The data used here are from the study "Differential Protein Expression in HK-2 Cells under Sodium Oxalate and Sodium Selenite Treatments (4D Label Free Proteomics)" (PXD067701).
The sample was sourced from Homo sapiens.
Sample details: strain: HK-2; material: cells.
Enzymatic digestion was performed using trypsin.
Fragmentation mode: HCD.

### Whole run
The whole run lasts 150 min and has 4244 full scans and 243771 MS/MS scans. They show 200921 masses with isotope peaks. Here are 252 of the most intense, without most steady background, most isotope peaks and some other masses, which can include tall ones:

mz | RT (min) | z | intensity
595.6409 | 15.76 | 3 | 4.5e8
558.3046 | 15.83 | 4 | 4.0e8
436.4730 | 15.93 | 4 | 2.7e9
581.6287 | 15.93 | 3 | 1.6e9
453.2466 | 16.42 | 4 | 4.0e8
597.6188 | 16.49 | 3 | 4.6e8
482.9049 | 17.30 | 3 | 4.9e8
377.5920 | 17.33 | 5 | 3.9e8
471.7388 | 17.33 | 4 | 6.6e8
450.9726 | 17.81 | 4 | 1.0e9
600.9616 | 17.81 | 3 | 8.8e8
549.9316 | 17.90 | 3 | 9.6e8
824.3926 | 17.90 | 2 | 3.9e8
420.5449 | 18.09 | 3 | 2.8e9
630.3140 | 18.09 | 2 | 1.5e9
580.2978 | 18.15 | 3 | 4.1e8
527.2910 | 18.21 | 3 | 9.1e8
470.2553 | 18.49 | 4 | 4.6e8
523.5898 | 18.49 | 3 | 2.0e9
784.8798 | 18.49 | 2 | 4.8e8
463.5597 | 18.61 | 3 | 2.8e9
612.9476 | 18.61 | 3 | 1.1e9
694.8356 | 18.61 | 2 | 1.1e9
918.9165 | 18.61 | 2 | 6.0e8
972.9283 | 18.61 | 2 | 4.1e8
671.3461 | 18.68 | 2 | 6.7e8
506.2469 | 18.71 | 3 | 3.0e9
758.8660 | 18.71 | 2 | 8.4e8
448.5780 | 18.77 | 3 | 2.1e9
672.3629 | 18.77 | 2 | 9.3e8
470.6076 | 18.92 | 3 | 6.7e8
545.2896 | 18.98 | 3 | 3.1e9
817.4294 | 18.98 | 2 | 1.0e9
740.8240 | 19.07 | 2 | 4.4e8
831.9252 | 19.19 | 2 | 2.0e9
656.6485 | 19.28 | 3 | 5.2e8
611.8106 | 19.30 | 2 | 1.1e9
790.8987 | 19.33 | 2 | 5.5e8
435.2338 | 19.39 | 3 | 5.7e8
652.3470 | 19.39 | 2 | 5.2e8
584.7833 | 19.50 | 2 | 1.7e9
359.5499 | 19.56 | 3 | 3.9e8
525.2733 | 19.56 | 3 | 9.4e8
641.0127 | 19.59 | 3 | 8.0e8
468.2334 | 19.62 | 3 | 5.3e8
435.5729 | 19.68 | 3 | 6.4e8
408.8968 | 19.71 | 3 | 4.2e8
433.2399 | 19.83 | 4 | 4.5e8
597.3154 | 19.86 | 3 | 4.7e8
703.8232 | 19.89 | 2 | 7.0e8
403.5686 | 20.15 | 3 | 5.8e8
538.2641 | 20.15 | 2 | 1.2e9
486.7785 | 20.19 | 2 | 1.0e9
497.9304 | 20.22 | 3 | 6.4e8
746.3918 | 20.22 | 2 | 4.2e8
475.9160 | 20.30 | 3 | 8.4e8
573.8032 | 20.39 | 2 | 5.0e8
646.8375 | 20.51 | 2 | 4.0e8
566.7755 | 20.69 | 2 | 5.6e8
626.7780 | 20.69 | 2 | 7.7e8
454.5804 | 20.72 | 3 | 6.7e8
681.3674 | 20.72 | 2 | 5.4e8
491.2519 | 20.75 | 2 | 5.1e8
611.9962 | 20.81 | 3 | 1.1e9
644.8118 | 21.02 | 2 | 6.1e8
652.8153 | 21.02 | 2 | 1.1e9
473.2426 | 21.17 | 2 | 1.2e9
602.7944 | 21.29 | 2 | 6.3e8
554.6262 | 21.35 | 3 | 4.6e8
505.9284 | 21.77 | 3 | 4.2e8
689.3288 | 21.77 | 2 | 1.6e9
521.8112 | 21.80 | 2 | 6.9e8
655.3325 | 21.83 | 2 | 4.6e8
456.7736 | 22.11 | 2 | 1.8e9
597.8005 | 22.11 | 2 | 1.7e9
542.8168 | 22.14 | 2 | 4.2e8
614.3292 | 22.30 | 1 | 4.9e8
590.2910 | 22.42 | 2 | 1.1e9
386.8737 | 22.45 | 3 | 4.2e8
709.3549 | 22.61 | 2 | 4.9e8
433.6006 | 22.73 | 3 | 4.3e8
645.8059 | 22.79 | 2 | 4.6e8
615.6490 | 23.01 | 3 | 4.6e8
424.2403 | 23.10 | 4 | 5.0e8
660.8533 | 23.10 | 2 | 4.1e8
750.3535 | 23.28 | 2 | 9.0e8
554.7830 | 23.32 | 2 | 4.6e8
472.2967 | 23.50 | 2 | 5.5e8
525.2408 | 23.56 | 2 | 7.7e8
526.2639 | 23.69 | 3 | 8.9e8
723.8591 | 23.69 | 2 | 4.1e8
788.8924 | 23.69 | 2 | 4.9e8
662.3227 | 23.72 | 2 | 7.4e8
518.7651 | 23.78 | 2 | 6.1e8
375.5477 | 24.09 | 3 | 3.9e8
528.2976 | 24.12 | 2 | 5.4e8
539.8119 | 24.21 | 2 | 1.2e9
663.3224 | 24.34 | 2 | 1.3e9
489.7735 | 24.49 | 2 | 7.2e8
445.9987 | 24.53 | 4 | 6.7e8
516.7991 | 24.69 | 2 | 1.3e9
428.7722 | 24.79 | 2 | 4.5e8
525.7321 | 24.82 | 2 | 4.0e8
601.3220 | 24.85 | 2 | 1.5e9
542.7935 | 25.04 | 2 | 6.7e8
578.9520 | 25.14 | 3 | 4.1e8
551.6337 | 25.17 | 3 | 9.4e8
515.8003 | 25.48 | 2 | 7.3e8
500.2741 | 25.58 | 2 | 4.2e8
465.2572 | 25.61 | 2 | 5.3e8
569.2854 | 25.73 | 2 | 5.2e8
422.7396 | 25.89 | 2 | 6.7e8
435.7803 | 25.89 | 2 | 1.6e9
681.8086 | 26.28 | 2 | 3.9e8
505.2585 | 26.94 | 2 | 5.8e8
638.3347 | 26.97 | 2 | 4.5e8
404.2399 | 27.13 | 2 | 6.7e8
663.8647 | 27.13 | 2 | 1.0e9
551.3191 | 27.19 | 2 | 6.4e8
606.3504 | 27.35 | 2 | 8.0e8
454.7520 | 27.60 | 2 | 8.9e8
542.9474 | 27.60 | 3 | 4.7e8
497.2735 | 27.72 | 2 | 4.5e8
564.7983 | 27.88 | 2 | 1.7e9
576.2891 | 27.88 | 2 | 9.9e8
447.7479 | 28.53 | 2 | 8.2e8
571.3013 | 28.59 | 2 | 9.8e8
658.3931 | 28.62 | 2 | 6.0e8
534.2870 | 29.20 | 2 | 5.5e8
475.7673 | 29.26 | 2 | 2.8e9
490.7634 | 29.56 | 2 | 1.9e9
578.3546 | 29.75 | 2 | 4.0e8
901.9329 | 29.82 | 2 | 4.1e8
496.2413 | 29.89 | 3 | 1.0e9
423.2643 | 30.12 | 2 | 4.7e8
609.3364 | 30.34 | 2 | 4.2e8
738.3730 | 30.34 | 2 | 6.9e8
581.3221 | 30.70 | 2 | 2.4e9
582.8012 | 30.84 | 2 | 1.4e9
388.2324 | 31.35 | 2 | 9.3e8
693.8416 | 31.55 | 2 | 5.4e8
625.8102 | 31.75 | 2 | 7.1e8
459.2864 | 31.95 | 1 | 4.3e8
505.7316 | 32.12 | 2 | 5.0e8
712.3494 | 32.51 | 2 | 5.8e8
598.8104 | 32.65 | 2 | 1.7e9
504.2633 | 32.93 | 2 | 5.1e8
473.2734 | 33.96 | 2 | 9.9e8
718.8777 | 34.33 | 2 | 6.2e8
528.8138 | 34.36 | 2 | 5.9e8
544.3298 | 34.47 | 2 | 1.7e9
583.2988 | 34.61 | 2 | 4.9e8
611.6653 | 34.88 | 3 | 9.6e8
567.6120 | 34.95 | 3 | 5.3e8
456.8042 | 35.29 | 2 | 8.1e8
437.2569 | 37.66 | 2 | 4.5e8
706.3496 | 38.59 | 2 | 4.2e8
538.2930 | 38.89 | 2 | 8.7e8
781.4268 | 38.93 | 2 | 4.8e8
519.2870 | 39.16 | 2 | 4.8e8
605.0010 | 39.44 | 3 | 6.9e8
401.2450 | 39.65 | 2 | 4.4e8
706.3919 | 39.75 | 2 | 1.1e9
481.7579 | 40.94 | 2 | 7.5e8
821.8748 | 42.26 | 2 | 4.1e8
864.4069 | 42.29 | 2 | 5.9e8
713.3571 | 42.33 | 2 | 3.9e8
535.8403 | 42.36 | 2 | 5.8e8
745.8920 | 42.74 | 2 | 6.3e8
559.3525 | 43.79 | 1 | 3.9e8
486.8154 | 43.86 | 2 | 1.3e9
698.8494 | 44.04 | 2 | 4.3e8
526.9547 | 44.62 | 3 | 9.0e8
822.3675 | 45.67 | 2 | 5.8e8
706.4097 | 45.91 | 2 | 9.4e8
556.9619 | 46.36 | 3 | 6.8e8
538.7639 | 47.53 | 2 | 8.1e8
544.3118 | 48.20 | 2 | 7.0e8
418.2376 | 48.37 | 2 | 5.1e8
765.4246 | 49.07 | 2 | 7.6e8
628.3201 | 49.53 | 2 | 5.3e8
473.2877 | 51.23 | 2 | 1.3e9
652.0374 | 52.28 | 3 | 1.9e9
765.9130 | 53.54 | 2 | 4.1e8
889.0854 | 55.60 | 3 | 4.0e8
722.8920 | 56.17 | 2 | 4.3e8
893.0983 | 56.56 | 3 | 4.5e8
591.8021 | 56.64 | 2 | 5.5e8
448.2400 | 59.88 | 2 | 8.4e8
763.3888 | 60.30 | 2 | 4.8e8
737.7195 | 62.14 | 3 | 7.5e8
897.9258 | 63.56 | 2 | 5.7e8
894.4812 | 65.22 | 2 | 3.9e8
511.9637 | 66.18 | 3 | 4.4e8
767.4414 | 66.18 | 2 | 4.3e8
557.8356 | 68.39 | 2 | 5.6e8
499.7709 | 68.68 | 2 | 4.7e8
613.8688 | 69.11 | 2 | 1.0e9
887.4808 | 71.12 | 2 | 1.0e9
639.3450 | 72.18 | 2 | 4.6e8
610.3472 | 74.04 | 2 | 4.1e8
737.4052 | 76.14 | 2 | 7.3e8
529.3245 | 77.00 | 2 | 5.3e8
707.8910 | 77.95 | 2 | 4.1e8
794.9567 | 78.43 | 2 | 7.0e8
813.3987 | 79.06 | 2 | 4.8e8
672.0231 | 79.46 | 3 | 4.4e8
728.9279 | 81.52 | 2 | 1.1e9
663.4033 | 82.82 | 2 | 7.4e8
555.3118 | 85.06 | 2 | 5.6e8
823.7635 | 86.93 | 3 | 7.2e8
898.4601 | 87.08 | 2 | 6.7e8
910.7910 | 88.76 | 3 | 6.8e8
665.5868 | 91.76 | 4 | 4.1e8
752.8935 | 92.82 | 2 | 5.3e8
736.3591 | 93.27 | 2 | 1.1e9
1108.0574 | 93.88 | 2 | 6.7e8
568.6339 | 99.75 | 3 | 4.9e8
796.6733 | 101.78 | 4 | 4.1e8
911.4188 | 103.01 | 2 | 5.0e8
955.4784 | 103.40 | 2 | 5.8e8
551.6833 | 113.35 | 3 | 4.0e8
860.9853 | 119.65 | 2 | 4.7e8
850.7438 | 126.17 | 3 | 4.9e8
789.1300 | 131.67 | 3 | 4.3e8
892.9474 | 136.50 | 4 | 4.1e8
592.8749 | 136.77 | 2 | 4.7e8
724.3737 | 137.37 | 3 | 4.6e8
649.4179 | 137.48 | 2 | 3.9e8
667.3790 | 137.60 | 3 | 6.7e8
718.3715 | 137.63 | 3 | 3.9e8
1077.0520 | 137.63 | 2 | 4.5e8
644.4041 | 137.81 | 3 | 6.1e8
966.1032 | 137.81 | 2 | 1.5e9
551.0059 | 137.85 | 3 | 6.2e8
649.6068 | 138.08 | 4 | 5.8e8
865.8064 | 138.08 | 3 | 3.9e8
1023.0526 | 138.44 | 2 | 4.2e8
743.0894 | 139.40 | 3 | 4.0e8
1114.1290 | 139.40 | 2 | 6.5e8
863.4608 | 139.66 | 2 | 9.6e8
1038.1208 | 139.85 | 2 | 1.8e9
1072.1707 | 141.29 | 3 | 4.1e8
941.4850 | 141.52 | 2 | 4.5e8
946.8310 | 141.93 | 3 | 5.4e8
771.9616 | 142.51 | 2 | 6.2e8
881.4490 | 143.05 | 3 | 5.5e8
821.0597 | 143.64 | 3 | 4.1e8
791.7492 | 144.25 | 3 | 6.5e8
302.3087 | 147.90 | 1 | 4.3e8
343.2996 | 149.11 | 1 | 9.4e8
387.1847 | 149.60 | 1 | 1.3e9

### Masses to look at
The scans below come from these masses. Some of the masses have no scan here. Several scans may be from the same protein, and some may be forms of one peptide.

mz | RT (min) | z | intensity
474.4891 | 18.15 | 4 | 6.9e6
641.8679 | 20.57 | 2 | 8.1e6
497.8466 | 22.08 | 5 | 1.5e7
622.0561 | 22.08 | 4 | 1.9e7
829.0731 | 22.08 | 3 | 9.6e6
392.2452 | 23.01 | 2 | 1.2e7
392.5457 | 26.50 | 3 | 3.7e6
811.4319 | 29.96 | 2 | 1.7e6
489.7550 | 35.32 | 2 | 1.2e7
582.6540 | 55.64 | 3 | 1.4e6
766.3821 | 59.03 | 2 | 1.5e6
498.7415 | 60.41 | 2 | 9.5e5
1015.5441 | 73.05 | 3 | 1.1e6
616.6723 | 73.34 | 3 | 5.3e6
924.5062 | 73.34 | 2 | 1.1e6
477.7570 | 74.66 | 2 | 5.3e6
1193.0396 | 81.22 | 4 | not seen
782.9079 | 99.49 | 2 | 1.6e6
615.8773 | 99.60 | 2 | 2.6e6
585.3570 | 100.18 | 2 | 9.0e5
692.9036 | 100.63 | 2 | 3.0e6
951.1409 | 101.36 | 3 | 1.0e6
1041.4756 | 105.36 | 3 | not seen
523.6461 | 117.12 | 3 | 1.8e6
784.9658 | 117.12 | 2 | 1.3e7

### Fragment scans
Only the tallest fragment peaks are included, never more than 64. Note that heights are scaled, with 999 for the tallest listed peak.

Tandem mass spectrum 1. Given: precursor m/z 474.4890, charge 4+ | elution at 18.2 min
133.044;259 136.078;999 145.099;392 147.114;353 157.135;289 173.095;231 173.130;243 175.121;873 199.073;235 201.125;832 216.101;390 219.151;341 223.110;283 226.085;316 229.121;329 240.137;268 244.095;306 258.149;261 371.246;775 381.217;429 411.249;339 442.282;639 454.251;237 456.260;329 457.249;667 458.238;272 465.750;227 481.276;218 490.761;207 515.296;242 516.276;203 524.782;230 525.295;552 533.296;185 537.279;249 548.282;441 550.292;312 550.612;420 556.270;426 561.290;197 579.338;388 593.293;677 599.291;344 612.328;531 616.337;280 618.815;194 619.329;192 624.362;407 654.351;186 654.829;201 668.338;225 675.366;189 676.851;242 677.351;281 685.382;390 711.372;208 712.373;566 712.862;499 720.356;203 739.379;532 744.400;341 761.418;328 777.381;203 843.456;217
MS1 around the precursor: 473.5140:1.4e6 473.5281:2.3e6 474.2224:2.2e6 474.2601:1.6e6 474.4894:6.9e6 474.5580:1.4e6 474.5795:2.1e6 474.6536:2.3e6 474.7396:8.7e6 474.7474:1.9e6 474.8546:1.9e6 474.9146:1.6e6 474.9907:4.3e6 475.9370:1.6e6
Peak annotations: y1 +R (175.121), y3 +PV (371.246), y4 +A (442.282), y5 +H (579.338), y6 +C[Carbamidomethyl] (739.379), y8++ +LQ (490.761), y9++ +D (548.282), y10++ +K (612.328), y11++ +E (676.851), y12++ +A (712.373), y14+++ +NE (556.270), y15+++ +E (599.291), b2 +VE (229.121), y11-NH3++ (668.338), a2 (201.125), imm C(cam) (133.044), y11++ isotope (677.351)
Proposed sequence: VENEAEKDLQC[Carbamidomethyl]HAPVR
Confidence: secure
Alternatives: n/a
Protein: Bromodomain-containing protein 7 (BRD7, Q9NPI1)

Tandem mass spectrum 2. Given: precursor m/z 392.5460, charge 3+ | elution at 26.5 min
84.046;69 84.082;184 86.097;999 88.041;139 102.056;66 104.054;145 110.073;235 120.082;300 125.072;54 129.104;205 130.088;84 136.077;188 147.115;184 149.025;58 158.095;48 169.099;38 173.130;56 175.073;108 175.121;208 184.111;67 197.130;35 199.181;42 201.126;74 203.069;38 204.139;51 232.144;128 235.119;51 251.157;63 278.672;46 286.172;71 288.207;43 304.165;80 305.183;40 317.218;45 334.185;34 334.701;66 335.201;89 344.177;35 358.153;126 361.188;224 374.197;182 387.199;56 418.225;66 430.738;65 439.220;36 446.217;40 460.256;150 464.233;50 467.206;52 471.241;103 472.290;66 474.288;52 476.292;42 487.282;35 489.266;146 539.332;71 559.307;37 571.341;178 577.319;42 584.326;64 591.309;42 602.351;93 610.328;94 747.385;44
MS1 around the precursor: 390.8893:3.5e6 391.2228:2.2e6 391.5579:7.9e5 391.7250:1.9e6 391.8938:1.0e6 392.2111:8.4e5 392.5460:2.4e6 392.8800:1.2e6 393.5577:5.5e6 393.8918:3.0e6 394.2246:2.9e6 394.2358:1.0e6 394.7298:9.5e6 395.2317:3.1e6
Peak annotations: y1 +K (147.115), y3 +SA (305.183), y6 +GTF (610.328), y7 +H (747.385), y7++ (374.197), y8++ +L (430.738), y9++ +L (487.282), b2 +DS (203.069), y1-H2O (129.104), y1-NH3 (130.088), y2-NH3 (201.126), a1 (88.041), a2 (175.073), imm K-NH3 (84.082), imm L/I (86.097), imm H (110.073), imm F (120.082)
Proposed sequence: DSLLHGTFSAK
Confidence: secure
Alternatives: n/a
Protein: tRNA (adenine(58)-N(1))-methyltransferase non-catalytic subunit TRM6 (TRMT6, Q9UJA5)

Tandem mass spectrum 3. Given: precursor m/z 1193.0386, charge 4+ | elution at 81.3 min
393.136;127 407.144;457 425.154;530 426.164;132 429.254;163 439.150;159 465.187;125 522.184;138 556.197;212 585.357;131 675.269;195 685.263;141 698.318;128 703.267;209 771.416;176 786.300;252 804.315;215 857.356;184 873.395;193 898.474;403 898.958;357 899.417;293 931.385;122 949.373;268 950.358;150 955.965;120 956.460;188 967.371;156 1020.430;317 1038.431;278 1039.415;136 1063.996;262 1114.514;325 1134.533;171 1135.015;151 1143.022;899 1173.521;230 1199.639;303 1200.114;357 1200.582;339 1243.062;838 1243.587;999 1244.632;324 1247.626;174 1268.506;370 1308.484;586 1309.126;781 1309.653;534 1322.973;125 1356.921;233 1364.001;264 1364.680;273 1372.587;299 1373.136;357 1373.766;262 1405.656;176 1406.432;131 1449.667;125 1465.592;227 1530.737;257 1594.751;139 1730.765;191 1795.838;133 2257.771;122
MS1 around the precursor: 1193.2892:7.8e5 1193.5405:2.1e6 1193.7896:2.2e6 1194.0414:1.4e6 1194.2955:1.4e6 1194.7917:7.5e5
Peak annotations: y4 (429.254), y5 +R (585.357), y6 +W (771.416), y12 (1530.737), y15++ +DHQ (955.965), y17++ +SE (1063.996), y18++ +T (1114.514), y19++ +G (1143.022), b3 +YTC[Carbamidomethyl] (425.154), b4 +M (556.197), b5 +F (703.267), b6 +T (804.315), b7 +Y (967.371), b8 +A (1038.431), y19-NH3++ (1134.533), b3-H2O (407.144), b5-H2O (685.263), b6-H2O (786.300), b7-H2O (949.373), a5 (675.269), int C[Carbamidomethyl]MF (439.150), y15++ isotope (956.460)
Proposed sequence: YTC[Carbamidomethyl]MFTYASQGGTNEQWQMSLGTSEDHQHFTC[Carbamidomethyl]TIWRPQGK
Confidence: probable
Alternatives: n/a
Protein: Myeloid-derived growth factor (MYDGF, Q969H8)

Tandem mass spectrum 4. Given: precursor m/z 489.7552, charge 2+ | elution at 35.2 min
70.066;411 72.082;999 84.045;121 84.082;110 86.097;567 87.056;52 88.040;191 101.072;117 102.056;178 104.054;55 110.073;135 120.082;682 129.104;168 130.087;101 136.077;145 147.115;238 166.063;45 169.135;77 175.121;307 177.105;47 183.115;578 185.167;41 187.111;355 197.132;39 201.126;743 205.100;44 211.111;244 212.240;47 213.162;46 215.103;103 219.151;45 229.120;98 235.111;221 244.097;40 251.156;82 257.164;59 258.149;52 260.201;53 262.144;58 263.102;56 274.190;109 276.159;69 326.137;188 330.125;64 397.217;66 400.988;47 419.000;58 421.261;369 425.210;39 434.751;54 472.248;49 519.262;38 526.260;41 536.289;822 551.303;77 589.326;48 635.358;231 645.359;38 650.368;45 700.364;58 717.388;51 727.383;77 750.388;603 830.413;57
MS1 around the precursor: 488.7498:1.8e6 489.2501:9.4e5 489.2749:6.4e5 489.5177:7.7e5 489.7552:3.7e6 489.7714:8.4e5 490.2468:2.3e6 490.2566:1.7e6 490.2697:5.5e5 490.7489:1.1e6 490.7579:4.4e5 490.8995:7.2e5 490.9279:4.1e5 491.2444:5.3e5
Peak annotations: y1 +R (175.121), y2 +V (274.190), y3 +F (421.261), y4 +D (536.289), y5 +V (635.358), y6 +D (750.388), b2 +EV (229.120), y2-NH3 (257.164), y4-NH3 (519.262), b2-H2O (211.111), b3-H2O (326.137), b4-H2O (425.210), a1 (102.056), a2 (201.126), int VD-CO (187.111), int VD (215.103), imm V (72.082), imm E-H2O (84.045), imm D (88.040), imm F (120.082)
Proposed sequence: EVDVDFVR
Confidence: secure
Alternatives: n/a
Protein: AP-1 complex subunit beta-1 (AP1B1, Q10567) (or a close relative)

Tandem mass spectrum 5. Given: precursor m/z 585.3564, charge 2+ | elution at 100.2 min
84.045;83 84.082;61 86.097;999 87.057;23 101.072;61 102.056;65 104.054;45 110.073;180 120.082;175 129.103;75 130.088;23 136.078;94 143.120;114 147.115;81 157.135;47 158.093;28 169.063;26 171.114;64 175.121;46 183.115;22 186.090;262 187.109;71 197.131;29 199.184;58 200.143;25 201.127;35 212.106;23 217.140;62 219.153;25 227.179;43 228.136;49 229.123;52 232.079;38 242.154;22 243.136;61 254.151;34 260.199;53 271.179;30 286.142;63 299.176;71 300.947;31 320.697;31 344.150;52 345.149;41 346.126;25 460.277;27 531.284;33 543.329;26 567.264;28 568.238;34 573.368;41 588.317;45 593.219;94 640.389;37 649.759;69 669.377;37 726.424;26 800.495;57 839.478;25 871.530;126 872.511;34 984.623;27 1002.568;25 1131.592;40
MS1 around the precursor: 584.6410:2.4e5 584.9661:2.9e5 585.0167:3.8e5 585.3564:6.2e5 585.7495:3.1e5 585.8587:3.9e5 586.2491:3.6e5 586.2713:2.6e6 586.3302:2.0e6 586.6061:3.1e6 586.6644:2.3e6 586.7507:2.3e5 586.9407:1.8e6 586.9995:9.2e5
Peak annotations: y1 +K (147.115), y2 +L (260.199), y4 +AE (460.277), y5 +L (573.368), y7 +QV (800.495), y8 +A (871.530), y9 +I (984.623), b2 +AN (186.090), b3 +I (299.176), y1-H2O (129.103), y1-NH3 (130.088), b2-NH3 (169.063), a2 (158.093), a3 (271.179), int NI-CO (200.143), int NI (228.136), int EL (243.136), imm E-H2O (84.045), imm K-NH3 (84.082), imm L/I (86.097), imm N (87.057), imm Q (101.072), imm E (102.056)
Proposed sequence: ANIAQVLAELK
Confidence: secure
Alternatives: n/a
Protein: AP-1 complex subunit beta-1 (AP1B1, Q10567) (or a close relative)

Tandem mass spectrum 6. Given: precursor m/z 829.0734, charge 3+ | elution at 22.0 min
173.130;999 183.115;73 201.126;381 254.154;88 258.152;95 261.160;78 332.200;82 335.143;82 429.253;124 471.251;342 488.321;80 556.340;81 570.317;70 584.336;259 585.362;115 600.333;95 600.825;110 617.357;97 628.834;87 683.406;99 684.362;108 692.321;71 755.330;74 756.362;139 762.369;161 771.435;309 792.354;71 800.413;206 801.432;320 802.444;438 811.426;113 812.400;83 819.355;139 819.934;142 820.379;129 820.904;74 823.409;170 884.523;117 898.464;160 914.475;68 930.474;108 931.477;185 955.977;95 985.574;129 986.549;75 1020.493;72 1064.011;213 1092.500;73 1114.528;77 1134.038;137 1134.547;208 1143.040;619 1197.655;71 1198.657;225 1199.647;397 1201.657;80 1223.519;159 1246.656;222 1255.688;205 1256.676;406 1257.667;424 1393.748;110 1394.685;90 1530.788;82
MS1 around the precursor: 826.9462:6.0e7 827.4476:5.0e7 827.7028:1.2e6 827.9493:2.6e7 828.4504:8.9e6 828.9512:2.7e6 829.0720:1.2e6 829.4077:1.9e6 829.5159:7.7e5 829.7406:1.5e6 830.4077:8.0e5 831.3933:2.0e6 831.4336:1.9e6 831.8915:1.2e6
Relative to scan 3, the neutral mass is about 2283.93 Da lighter. The peaks in common include scan 3's y4, y15++, y17++, y18++ and y19++.
Peak annotations: y3 +QGK (332.200), y4 +P (429.253), y6 +WR (771.435), y7 +I (884.523), y8 +T (985.574), y10 +TC[Carbamidomethyl] (1246.656), y12 +HF (1530.788), y14++ +HQ (898.464), y15++ +D (955.977), y16++ +E (1020.493), y17++ +S (1064.011), y18++ +T (1114.528), y19++ +G (1143.040), y19+++ (762.369), b2 +SL (201.126), b3 +G (258.152), y19-H2O++ (1134.038), b2-H2O (183.115), a2 (173.130), y19-H2O++ isotope (1134.547)
Proposed sequence: SLGTSEDHQHFTC[Carbamidomethyl]TIWRPQGK
Confidence: secure
Alternatives: n/a
Protein: Myeloid-derived growth factor (MYDGF, Q969H8)

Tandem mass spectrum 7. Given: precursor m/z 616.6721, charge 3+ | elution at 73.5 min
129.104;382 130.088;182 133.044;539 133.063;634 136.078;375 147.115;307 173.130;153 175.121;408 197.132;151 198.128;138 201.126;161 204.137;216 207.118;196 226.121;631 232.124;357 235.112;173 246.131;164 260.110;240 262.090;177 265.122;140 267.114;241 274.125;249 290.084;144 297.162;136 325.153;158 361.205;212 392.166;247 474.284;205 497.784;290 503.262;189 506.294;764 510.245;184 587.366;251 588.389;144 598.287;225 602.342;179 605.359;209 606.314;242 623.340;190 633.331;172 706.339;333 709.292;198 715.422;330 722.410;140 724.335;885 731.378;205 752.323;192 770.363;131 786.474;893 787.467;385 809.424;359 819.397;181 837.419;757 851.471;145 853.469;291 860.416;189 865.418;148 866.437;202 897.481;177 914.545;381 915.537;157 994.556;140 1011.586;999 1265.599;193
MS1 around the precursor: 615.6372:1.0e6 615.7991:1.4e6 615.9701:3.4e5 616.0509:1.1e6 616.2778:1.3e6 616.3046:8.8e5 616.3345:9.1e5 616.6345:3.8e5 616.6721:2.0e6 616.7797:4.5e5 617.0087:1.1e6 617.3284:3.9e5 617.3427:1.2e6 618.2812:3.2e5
Peak annotations: y1 +R (175.121), y2 +W (361.205), y3 +L (474.284), y4 +L (587.366), y5 +Q (715.422), y6 +A (786.474), y7 +Q (914.545), y8 +P (1011.586), y8++ (506.294), b2 +HE (267.114), b7 (724.335), b8 +L (837.419), y7-NH3 (897.481), y8-NH3 (994.556), y8-NH3++ (497.784), b6-H2O++ (325.153), b8-H2O (819.397), a8 (809.424), int PQA (297.162)
Proposed sequence: HEIEGTGLPQAQLLWR
Confidence: secure
Alternatives: n/a
Protein: Protein Niban 2 (NIBAN2, Q96TA1)

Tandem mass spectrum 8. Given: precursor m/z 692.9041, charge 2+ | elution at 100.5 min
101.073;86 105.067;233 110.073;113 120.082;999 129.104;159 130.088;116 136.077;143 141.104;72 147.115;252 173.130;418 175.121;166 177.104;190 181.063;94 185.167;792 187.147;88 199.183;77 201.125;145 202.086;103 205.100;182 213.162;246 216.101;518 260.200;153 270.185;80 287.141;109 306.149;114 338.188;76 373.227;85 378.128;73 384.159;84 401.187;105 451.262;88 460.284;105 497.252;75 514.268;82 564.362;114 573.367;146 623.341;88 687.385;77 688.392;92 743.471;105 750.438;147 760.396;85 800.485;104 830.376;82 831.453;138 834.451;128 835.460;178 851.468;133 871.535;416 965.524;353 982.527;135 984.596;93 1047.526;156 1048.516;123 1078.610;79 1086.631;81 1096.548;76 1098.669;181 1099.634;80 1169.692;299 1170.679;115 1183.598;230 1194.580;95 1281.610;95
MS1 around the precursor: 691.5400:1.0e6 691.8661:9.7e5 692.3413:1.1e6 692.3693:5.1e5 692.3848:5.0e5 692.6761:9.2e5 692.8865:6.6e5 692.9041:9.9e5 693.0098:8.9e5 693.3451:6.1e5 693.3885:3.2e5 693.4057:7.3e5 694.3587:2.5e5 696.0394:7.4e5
Relative to scan 5, this peptide measures about 215.10 Da heavier. Recurring here: that scan's y1, y2, y4, y5, y7 and y8. Shifted by that mass: scan 5's b2 to 401.187 (b4 here), b3 to 514.268 (b5 here).
Peak annotations: y1 +K (147.115), y2 +L (260.200), y4 +AE (460.284), y5 +L (573.367), y7 +QV (800.485), y8 +A (871.535), y10 +NI (1098.669), y11 +A (1169.692), b2 +SQ (216.101), b3 +A (287.141), b4 +N (401.187), b5 +I (514.268), y1-H2O (129.104), y1-NH3 (130.088), b4-NH3 (384.159), imm Q (101.073)
Proposed sequence: SQANIAQVLAELK
Confidence: secure
Alternatives: n/a
Protein: AP-1 complex subunit beta-1 (AP1B1, Q10567) (or a close relative)

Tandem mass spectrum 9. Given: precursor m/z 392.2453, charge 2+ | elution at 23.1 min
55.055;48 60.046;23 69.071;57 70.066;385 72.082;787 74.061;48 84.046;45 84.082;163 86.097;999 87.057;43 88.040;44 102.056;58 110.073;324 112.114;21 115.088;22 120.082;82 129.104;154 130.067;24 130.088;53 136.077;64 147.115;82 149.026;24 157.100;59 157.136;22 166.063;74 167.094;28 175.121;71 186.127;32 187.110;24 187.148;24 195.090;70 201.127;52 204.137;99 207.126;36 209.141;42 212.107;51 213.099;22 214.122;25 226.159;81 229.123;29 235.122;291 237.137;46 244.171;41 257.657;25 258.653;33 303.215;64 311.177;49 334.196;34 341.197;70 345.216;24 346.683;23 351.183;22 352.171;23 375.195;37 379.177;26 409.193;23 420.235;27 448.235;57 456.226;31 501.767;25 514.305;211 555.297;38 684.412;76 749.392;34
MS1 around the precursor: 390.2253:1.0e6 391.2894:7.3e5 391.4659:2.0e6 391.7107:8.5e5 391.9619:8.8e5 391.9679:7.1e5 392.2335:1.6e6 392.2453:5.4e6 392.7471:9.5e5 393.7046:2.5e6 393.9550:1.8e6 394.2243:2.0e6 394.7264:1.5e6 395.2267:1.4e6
Peak annotations: y1 +K (147.115), y2 +G (204.137), y5 +PNV (514.305), y5++ (257.657), y7 +GL (684.412), b2 +VG (157.100), y1-NH3 (130.088), y2-H2O (186.127), y2-NH3 (187.110), y7-NH3++ (334.196), a2 (129.104), int PN (212.107), int NV (214.122), int PNV (311.177), imm P (70.066), imm V (72.082), imm K-NH3 (84.082), imm L/I (86.097), imm N (87.057)
Proposed sequence: VGLPNVGK
Confidence: favoured
Alternatives: n/a
Protein: Obg-like ATPase 1 (OLA1, Q9NTK5) (or a close relative), if the peptide is right

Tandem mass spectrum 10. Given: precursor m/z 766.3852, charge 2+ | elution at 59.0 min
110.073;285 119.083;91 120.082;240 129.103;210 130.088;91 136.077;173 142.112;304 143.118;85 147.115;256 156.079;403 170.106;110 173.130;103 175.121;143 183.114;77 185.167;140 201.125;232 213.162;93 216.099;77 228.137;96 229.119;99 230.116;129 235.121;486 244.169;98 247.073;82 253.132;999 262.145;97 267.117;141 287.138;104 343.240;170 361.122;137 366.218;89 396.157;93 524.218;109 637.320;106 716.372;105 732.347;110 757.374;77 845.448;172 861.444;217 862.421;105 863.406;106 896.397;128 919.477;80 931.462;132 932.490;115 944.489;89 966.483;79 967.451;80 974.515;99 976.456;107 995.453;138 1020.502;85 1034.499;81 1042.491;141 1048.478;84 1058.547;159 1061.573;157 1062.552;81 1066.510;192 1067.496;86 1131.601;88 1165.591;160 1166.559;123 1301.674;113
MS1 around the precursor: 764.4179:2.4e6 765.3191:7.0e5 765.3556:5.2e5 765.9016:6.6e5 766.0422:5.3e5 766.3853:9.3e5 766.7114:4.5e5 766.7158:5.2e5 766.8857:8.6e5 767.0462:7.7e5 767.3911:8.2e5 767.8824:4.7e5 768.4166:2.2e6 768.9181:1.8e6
Peak annotations: y1 +K (147.115), y2 +D (262.145), y7 (732.347), y8 +I (845.448), y9 +V (944.489), y10 +N (1058.547), b2 +DM (247.073), b3 +N (361.122), y1-H2O (129.103), y1-NH3 (130.088), p-H2O++ (757.374)
Proposed sequence: DMNLNVINEGGIDK
Confidence: probable
Alternatives: n/a
Protein: Protein Niban 2 (NIBAN2, Q96TA1)

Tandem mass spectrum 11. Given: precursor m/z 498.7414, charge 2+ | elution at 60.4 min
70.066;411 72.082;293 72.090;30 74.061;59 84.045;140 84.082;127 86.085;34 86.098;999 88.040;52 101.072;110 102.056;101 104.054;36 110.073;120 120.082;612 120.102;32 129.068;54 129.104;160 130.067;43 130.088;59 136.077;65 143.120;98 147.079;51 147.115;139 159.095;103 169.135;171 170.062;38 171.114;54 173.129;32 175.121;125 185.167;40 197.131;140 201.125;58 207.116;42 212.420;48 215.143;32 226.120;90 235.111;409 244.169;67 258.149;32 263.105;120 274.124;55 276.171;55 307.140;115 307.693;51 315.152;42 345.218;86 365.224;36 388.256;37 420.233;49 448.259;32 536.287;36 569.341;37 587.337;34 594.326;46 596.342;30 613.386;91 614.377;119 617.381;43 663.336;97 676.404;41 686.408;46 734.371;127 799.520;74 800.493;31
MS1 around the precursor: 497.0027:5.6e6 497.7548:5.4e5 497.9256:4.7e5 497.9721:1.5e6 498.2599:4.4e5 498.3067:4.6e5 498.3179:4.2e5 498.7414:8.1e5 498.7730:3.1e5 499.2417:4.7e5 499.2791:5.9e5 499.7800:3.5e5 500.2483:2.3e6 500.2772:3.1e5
Peak annotations: y1 +K (147.115), y3 +LC[Carbamidomethyl] (420.233), y5 +GW (663.336), y6 +A (734.371), b2 +DF (263.105), y1-H2O (129.104), y1-NH3 (130.088), a1 (88.040), a2 (235.111), int AG-CO (101.072), int AG (129.068), int LC[Carbamidomethyl] (274.124), imm K-NH3 (84.082), imm L/I (86.098), imm F (120.082), imm W (159.095)
Proposed sequence: DFAGWLC[Carbamidomethyl]K
Confidence: favoured
Alternatives: n/a
Protein: Dual specificity mitogen-activated protein kinase kinase 2 (MAP2K2, P36507), if the peptide is right

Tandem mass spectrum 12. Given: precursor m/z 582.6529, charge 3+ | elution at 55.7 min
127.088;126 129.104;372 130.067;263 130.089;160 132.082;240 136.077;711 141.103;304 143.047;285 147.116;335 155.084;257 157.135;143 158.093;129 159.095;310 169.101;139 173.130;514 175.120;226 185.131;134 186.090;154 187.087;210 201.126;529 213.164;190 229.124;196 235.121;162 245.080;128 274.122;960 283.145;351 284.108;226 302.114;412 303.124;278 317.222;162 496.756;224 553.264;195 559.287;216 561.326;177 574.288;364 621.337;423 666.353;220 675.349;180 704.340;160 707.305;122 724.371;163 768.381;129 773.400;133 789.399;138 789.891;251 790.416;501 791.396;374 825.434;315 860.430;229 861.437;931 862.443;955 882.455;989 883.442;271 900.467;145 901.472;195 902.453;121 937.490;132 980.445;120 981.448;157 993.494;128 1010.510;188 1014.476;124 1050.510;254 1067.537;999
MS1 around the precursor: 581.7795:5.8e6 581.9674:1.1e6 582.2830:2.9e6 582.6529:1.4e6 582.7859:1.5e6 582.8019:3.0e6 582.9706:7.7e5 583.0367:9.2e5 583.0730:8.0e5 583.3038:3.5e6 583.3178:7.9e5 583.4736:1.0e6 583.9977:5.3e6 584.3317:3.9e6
Peak annotations: y1 +K (147.116), y4 +YEN (553.264), y5 +L (666.353), y11++ (675.349), y13++ +VP (773.400), b2 +SL (201.126), y1-H2O (129.104), y1-NH3 (130.089), y3-NH3++ (187.087), b14-H2O++ (791.396), a2 (173.130), imm Y (136.077)
Proposed sequence: SLVPHNYGLVLYENK
Confidence: uncertain
Alternatives: n/a
Protein: Protein Niban 2 (NIBAN2, Q96TA1), if the peptide is right

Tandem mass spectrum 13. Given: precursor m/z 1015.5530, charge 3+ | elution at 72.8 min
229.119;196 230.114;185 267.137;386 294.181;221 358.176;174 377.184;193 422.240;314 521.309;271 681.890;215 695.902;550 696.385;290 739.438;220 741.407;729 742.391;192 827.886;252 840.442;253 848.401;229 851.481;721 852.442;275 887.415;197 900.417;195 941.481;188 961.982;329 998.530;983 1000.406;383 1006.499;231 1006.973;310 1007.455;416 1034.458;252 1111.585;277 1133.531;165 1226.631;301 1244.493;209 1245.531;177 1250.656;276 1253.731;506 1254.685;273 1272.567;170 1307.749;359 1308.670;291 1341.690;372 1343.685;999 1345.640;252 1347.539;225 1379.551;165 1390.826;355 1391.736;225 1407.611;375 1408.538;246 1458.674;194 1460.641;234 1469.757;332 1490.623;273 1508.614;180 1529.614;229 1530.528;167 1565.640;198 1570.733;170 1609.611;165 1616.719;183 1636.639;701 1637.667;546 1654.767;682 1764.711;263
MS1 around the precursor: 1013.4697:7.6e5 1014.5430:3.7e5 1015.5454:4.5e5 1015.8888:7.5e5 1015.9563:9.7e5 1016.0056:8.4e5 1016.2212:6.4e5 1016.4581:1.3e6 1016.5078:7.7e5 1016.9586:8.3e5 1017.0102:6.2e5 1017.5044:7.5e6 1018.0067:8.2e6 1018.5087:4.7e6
Peak annotations: y7 (848.401), y9 +GE (1034.458), y10 +V (1133.531), y12 +PI (1343.685), b12 (1253.731), b13++ +H (695.902), b16++ +PVD (851.481), b8-NH3 (840.442)
Proposed sequence: RKPDGTTTLGLLHPVDPIVGEPGYC[Carbamidomethyl]PVR
Confidence: uncertain
Alternatives: n/a
Protein: Bromodomain-containing protein 7 (BRD7, Q9NPI1), if the peptide is right

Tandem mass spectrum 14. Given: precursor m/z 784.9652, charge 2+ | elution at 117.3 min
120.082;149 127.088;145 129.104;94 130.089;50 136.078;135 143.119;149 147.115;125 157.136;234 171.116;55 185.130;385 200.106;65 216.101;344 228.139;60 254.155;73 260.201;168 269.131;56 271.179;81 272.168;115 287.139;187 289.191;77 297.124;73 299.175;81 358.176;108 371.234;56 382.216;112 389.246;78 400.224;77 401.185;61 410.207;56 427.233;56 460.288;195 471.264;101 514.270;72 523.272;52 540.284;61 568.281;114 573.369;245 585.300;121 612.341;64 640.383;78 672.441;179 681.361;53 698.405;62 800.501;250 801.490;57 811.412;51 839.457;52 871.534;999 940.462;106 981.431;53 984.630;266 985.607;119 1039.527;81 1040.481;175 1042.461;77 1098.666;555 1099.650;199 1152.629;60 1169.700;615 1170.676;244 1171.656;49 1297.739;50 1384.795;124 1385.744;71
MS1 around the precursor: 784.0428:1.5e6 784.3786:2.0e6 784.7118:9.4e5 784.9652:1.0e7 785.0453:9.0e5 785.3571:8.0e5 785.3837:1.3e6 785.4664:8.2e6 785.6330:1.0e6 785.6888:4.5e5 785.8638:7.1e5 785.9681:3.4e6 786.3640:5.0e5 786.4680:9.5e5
Relative to scan 8, this peptide measures about 184.12 Da heavier. The peaks in common include scan 8's y1, y2, y4, y5, y7, y8, y10 and y11. Shifted by that mass: scan 8's b2 to 400.224 (b4 here), b3 to 471.264 (b5 here), b4 to 585.300 (b6 here).
Peak annotations: y1 +K (147.115), y2 +L (260.201), y3 +E (389.246), y4 +A (460.288), y5 +L (573.369), y6 +V (672.441), y7 +Q (800.501), y8 +A (871.534), y9 +I (984.630), y10 +N (1098.666), y11 +A (1169.700), y13 +SQ (1384.795), b2 +LA (185.130), b3 +S (272.168), b4 +Q (400.224), b5 +A (471.264), b6 +N (585.300), y1-H2O (129.104), y1-NH3 (130.089), y3-H2O (371.234), y12-H2O++ (640.383), b3-H2O (254.155), b4-H2O (382.216), b6-NH3 (568.281), b7-NH3 (681.361), a2 (157.136), int QA (200.106), int SQ (216.101), int NI (228.139), int ASQ (287.139), int ANI (299.175), int ASQA (358.176), int SQAN (401.185), int QANI (427.233)
Proposed sequence: LASQANIAQVLAELK
Confidence: secure
Alternatives: n/a
Protein: AP-1 complex subunit beta-1 (AP1B1, Q10567) (or a close relative)

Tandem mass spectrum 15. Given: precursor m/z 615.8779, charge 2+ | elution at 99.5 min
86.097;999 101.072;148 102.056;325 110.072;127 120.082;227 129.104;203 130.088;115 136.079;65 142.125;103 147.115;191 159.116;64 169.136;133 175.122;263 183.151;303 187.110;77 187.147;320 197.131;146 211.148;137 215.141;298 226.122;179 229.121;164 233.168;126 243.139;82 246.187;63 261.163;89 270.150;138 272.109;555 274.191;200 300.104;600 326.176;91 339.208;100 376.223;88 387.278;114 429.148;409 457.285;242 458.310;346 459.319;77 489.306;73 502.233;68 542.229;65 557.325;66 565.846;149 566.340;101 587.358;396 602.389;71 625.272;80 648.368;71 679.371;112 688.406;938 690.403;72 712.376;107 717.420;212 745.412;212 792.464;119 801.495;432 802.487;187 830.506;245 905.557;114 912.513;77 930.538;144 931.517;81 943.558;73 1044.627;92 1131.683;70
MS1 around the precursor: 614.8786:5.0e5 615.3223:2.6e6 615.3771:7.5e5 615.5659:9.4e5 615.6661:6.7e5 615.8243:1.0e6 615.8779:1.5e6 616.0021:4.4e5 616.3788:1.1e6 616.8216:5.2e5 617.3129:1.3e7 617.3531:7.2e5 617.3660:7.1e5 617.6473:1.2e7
Peak annotations: y1 +K (147.115), y3 +QT (376.223), y4 +I (489.306), y5 +L (602.389), y6 +D (717.420), y7 +L (830.506), y9 +TL (1044.627), y10 +S (1131.683), y10++ (566.340), b2 +VS (187.110), y1-H2O (129.104), y1-NH3 (130.088), y10-H2O++ (557.325), b3-H2O (270.150), a2 (159.116), imm L/I (86.097), imm Q (101.072)
Proposed sequence: VSTLLDLIQTK
Confidence: secure
Alternatives: n/a
Protein: AP-1 complex subunit beta-1 (AP1B1, Q10567) (or a close relative)

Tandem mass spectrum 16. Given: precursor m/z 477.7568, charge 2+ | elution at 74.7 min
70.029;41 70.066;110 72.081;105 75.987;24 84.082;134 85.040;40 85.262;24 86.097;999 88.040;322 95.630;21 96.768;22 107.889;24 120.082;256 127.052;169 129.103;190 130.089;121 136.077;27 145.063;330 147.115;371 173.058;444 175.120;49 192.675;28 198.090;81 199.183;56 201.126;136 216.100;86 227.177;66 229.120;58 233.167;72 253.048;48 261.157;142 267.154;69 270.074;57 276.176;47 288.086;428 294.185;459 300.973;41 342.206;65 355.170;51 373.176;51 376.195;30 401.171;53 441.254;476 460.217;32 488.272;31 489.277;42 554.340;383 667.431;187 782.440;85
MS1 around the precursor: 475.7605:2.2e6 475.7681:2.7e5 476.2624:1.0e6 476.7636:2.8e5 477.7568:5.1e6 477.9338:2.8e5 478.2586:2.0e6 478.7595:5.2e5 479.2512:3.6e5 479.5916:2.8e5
Peak annotations: y1 +K (147.115), y2 +F (294.185), y3 +F (441.254), y4 +I (554.340), y5 +I (667.431), b2 +DG (173.058), b3 +D (288.086), b4 +I (401.171), y1-H2O (129.103), y1-NH3 (130.089), y2-H2O (276.176), b3-H2O (270.074), a1 (88.040), a2 (145.063), a4 (373.176), int II-CO (199.183), int DI-CO (201.126), int II (227.177), int DI (229.120), int DII (342.206), int DIIF (489.277), imm K-NH3 (84.082), imm L/I (86.097), imm F (120.082)
Proposed sequence: DGDIIFFK
Confidence: secure
Alternatives: n/a
Protein: Obg-like ATPase 1 (OLA1, Q9NTK5)

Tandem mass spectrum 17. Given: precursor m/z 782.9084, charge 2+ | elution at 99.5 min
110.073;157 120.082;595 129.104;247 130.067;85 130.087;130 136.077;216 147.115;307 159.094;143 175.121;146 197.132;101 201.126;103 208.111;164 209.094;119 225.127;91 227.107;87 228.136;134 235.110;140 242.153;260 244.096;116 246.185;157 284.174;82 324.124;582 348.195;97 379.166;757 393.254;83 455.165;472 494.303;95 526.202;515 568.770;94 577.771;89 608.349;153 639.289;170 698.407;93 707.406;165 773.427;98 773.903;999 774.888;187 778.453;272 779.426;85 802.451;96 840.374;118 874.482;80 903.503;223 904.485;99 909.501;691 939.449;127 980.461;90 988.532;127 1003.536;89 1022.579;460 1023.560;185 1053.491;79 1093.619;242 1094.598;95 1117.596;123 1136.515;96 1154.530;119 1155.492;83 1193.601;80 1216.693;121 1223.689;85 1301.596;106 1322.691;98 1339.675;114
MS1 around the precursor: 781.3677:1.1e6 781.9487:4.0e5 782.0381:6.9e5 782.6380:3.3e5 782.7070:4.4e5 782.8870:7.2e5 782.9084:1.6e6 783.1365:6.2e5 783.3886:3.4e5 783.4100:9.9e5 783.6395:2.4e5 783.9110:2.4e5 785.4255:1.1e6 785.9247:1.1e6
Peak annotations: y1 +K (147.115), y2 +V (246.185), y3 +F (393.254), y4 +T (494.303), y5 +N (608.349), y6 +V (707.406), y7 +A (778.453), y8 +M (909.501), y9 +I (1022.579), y10 +A (1093.619), y12 +DM (1339.675), y1-H2O (129.104), y1-NH3 (130.087), b2-H2O (208.111), b2-NH3 (209.094), b3-NH3 (324.124), b4-NH3 (455.165), b5-NH3 (526.202), b6-NH3 (639.289), b8-H2O (840.374), b9-H2O (939.449), b10-H2O (1053.491), b11-H2O (1154.530), b12-H2O (1301.596), p-H2O++ (773.903), int TFV (348.195), imm F (120.082)
Proposed sequence: QPDMAIMAVNTFVK
Confidence: secure
Alternatives: n/a
Protein: AP-1 complex subunit beta-1 (AP1B1, Q10567)

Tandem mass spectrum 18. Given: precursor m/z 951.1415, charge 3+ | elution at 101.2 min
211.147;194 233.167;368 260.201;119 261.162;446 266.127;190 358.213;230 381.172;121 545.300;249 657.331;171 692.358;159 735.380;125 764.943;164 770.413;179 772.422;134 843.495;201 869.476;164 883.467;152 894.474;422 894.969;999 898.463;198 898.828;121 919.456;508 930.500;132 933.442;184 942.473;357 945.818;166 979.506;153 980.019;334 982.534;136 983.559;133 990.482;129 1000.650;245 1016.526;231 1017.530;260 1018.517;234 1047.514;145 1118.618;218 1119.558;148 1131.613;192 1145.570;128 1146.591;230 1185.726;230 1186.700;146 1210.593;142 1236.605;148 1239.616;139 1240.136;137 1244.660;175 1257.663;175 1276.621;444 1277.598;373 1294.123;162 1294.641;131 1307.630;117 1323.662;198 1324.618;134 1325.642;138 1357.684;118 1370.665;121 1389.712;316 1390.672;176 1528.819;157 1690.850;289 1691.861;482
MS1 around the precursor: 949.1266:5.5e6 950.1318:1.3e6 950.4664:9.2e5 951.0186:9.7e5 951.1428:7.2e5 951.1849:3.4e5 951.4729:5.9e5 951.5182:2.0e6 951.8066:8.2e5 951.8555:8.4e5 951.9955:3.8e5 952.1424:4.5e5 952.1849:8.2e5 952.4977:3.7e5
Peak annotations: y7 (843.495), y11 (1276.621), y12 +I (1389.712), b3 +GAH (266.127), b14 (1325.642), b14-H2O (1307.630)
Proposed sequence: GAHN[Deamidated]GQGLGNAFLSHISAC[Carbamidomethyl]DGIFHLTR
Confidence: uncertain
Alternatives: GAHNGQGLGN[Deamidated]AFLSHISAC[Carbamidomethyl]DGIFHLTR [outside chance]
The peaks do not settle the modification site.
Protein: Obg-like ATPase 1 (OLA1, Q9NTK5), if the peptide is right

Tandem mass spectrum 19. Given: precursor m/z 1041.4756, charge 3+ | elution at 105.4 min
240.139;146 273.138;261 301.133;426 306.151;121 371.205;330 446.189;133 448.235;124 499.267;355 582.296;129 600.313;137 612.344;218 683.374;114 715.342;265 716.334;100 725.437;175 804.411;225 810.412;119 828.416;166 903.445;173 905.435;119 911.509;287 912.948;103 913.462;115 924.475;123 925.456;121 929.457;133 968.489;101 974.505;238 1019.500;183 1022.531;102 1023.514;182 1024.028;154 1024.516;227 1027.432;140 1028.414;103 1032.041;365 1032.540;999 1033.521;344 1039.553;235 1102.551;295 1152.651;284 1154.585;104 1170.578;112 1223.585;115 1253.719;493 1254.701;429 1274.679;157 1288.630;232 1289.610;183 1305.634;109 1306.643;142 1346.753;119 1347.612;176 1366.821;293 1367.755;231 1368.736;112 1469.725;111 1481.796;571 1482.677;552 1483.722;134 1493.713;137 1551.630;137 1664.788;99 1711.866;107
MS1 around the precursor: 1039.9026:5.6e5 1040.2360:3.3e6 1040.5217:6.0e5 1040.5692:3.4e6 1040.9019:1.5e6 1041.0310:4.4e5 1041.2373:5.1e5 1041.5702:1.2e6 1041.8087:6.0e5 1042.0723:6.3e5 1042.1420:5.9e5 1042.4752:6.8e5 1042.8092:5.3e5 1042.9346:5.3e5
Peak annotations: y3 +C[Carbamidomethyl]IR (448.235), y6 +LQD (804.411), y8 +AV (974.505), y9 +Q (1102.551), y10 +W (1288.630), b2 +HY (301.133), b3-H2O (446.189), a2 (273.138)
Proposed sequence: HYYFC[Carbamidomethyl]MMTEAEQDKWQAVLQDC[Carbamidomethyl]IR
Confidence: probable
Alternatives: n/a
Protein: Protein Niban 2 (NIBAN2, Q96TA1)
Likely interfering peptide: EKDNIDITLQWLIQHSK (2+), giving y3 (371.205), y5 (612.344), y7 (911.509), b8 (929.457), y9 (1152.651)

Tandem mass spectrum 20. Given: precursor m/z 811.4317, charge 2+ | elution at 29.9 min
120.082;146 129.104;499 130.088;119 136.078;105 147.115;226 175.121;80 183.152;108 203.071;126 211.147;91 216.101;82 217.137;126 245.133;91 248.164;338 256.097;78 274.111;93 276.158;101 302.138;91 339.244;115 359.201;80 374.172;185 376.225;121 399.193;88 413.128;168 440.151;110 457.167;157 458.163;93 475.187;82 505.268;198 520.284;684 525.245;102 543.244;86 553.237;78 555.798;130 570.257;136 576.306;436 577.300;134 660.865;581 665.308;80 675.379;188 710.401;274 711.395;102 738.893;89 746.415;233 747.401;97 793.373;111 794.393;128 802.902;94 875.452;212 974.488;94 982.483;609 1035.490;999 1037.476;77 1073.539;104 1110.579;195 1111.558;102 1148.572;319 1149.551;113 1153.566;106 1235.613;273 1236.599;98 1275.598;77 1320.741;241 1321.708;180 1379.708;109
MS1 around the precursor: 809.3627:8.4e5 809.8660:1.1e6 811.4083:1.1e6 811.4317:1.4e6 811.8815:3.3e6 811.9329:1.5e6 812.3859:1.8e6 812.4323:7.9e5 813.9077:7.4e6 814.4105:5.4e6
Peak annotations: y1 +K (147.115), y2 +T (248.164), y8 (982.483), y9 +K (1110.579), y9++ (555.798), y11 +PL (1320.741), y11++ (660.865), y12++ +V (710.401), b2 +SD (203.071), b3 +V (302.138), b4 +P (399.193), y1-H2O (129.104), y1-NH3 (130.088), int PLK (339.244), imm F (120.082)
Proposed sequence: SDVPLKTEEFEVTK
Confidence: secure
Alternatives: n/a
Protein: Myeloid-derived growth factor (MYDGF, Q969H8)

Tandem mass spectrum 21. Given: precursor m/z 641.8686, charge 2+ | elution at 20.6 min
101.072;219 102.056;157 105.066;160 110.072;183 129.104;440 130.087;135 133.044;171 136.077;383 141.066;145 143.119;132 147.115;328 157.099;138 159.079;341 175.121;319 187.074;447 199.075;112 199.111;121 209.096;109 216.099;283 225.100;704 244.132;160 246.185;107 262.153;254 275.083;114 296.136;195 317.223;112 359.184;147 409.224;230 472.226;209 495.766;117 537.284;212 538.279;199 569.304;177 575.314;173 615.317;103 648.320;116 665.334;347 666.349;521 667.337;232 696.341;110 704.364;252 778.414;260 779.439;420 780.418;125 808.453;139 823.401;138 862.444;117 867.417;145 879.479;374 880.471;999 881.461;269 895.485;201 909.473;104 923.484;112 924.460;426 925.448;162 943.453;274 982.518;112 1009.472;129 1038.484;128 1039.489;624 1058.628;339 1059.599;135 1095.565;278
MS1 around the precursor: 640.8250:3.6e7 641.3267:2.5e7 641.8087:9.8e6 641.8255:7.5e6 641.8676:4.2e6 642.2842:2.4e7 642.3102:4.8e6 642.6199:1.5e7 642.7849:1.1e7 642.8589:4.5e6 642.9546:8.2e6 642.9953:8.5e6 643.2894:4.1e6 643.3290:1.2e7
Peak annotations: y1 +K (147.115), y2 +V (246.185), y3 +A (317.223), y11 (1058.628), b2 +SH (225.100), b3 +A (296.136), b9 (879.479), y1-H2O (129.104), y1-NH3 (130.087), b9-NH3 (862.444), imm H (110.072)
Proposed sequence: SHANSAVVLSAVK
Confidence: secure
Alternatives: n/a
Protein: AP-1 complex subunit beta-1 (AP1B1, Q10567) (or a close relative)

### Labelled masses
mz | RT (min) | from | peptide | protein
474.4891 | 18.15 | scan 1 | VENEAEKDLQC[Carbamidomethyl]HAPVR | BRD7
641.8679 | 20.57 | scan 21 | SHANSAVVLSAVK | AP1B1 (or a close relative)
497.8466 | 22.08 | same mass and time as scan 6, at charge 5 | SLGTSEDHQHFTC[Carbamidomethyl]TIWRPQGK | MYDGF
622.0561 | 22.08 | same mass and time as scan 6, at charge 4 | SLGTSEDHQHFTC[Carbamidomethyl]TIWRPQGK | MYDGF
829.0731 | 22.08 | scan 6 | SLGTSEDHQHFTC[Carbamidomethyl]TIWRPQGK | MYDGF
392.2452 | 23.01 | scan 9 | VGLPNVGK (uncertain) | OLA1 (or a close relative), if the peptide is right
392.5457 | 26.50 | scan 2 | DSLLHGTFSAK | TRMT6
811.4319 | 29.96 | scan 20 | SDVPLKTEEFEVTK | MYDGF
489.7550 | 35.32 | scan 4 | EVDVDFVR | AP1B1 (or a close relative)
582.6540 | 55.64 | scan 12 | SLVPHNYGLVLYENK (uncertain) | NIBAN2, if the peptide is right
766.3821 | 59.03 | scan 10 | DMNLNVINEGGIDK | NIBAN2
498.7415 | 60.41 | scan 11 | DFAGWLC[Carbamidomethyl]K (uncertain) | MAP2K2, if the peptide is right
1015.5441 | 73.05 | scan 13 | RKPDGTTTLGLLHPVDPIVGEPGYC[Carbamidomethyl]PVR (uncertain) | BRD7, if the peptide is right
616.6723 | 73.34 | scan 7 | HEIEGTGLPQAQLLWR | NIBAN2
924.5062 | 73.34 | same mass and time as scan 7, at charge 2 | HEIEGTGLPQAQLLWR | NIBAN2
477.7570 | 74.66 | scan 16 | DGDIIFFK | OLA1
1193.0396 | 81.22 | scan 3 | YTC[Carbamidomethyl]MFTYASQGGTNEQWQMSLGTSEDHQHFTC[Carbamidomethyl]TIWRPQGK | MYDGF
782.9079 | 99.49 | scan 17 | QPDMAIMAVNTFVK | AP1B1
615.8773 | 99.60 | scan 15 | VSTLLDLIQTK | AP1B1 (or a close relative)
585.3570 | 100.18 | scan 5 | ANIAQVLAELK | AP1B1 (or a close relative)
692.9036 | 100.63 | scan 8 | SQANIAQVLAELK | AP1B1 (or a close relative)
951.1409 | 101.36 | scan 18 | GAHN[Deamidated]GQGLGNAFLSHISAC[Carbamidomethyl]DGIFHLTR (only a guess) | OLA1, if the peptide is right
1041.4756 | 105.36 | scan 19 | HYYFC[Carbamidomethyl]MMTEAEQDKWQAVLQDC[Carbamidomethyl]IR | NIBAN2
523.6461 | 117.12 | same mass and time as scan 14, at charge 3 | LASQANIAQVLAELK | AP1B1 (or a close relative)
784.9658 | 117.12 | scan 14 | LASQANIAQVLAELK | AP1B1 (or a close relative)

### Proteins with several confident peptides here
- Scans 3, 6 and 20: 3 peptides of Myeloid-derived growth factor (MYDGF, Q969H8). These scans cover residues 61-100 and 132-145 of its 173 residues.
- Scans 4, 5, 8, 14, 15, 17 and 21: 7 peptides of AP-1 complex subunit beta-1 (AP1B1, Q10567). These scans cover residues 80-93, 249-261, 345-359, 364-371 and 392-402 of its 949 residues. 6 of the peptides could also come from a close relative.
- Scans 7, 10 and 19: 3 peptides of Protein Niban 2 (NIBAN2, Q96TA1). These scans cover residues 46-61, 169-192 and 371-384 of its 746 residues. Scan 12 may belong here too.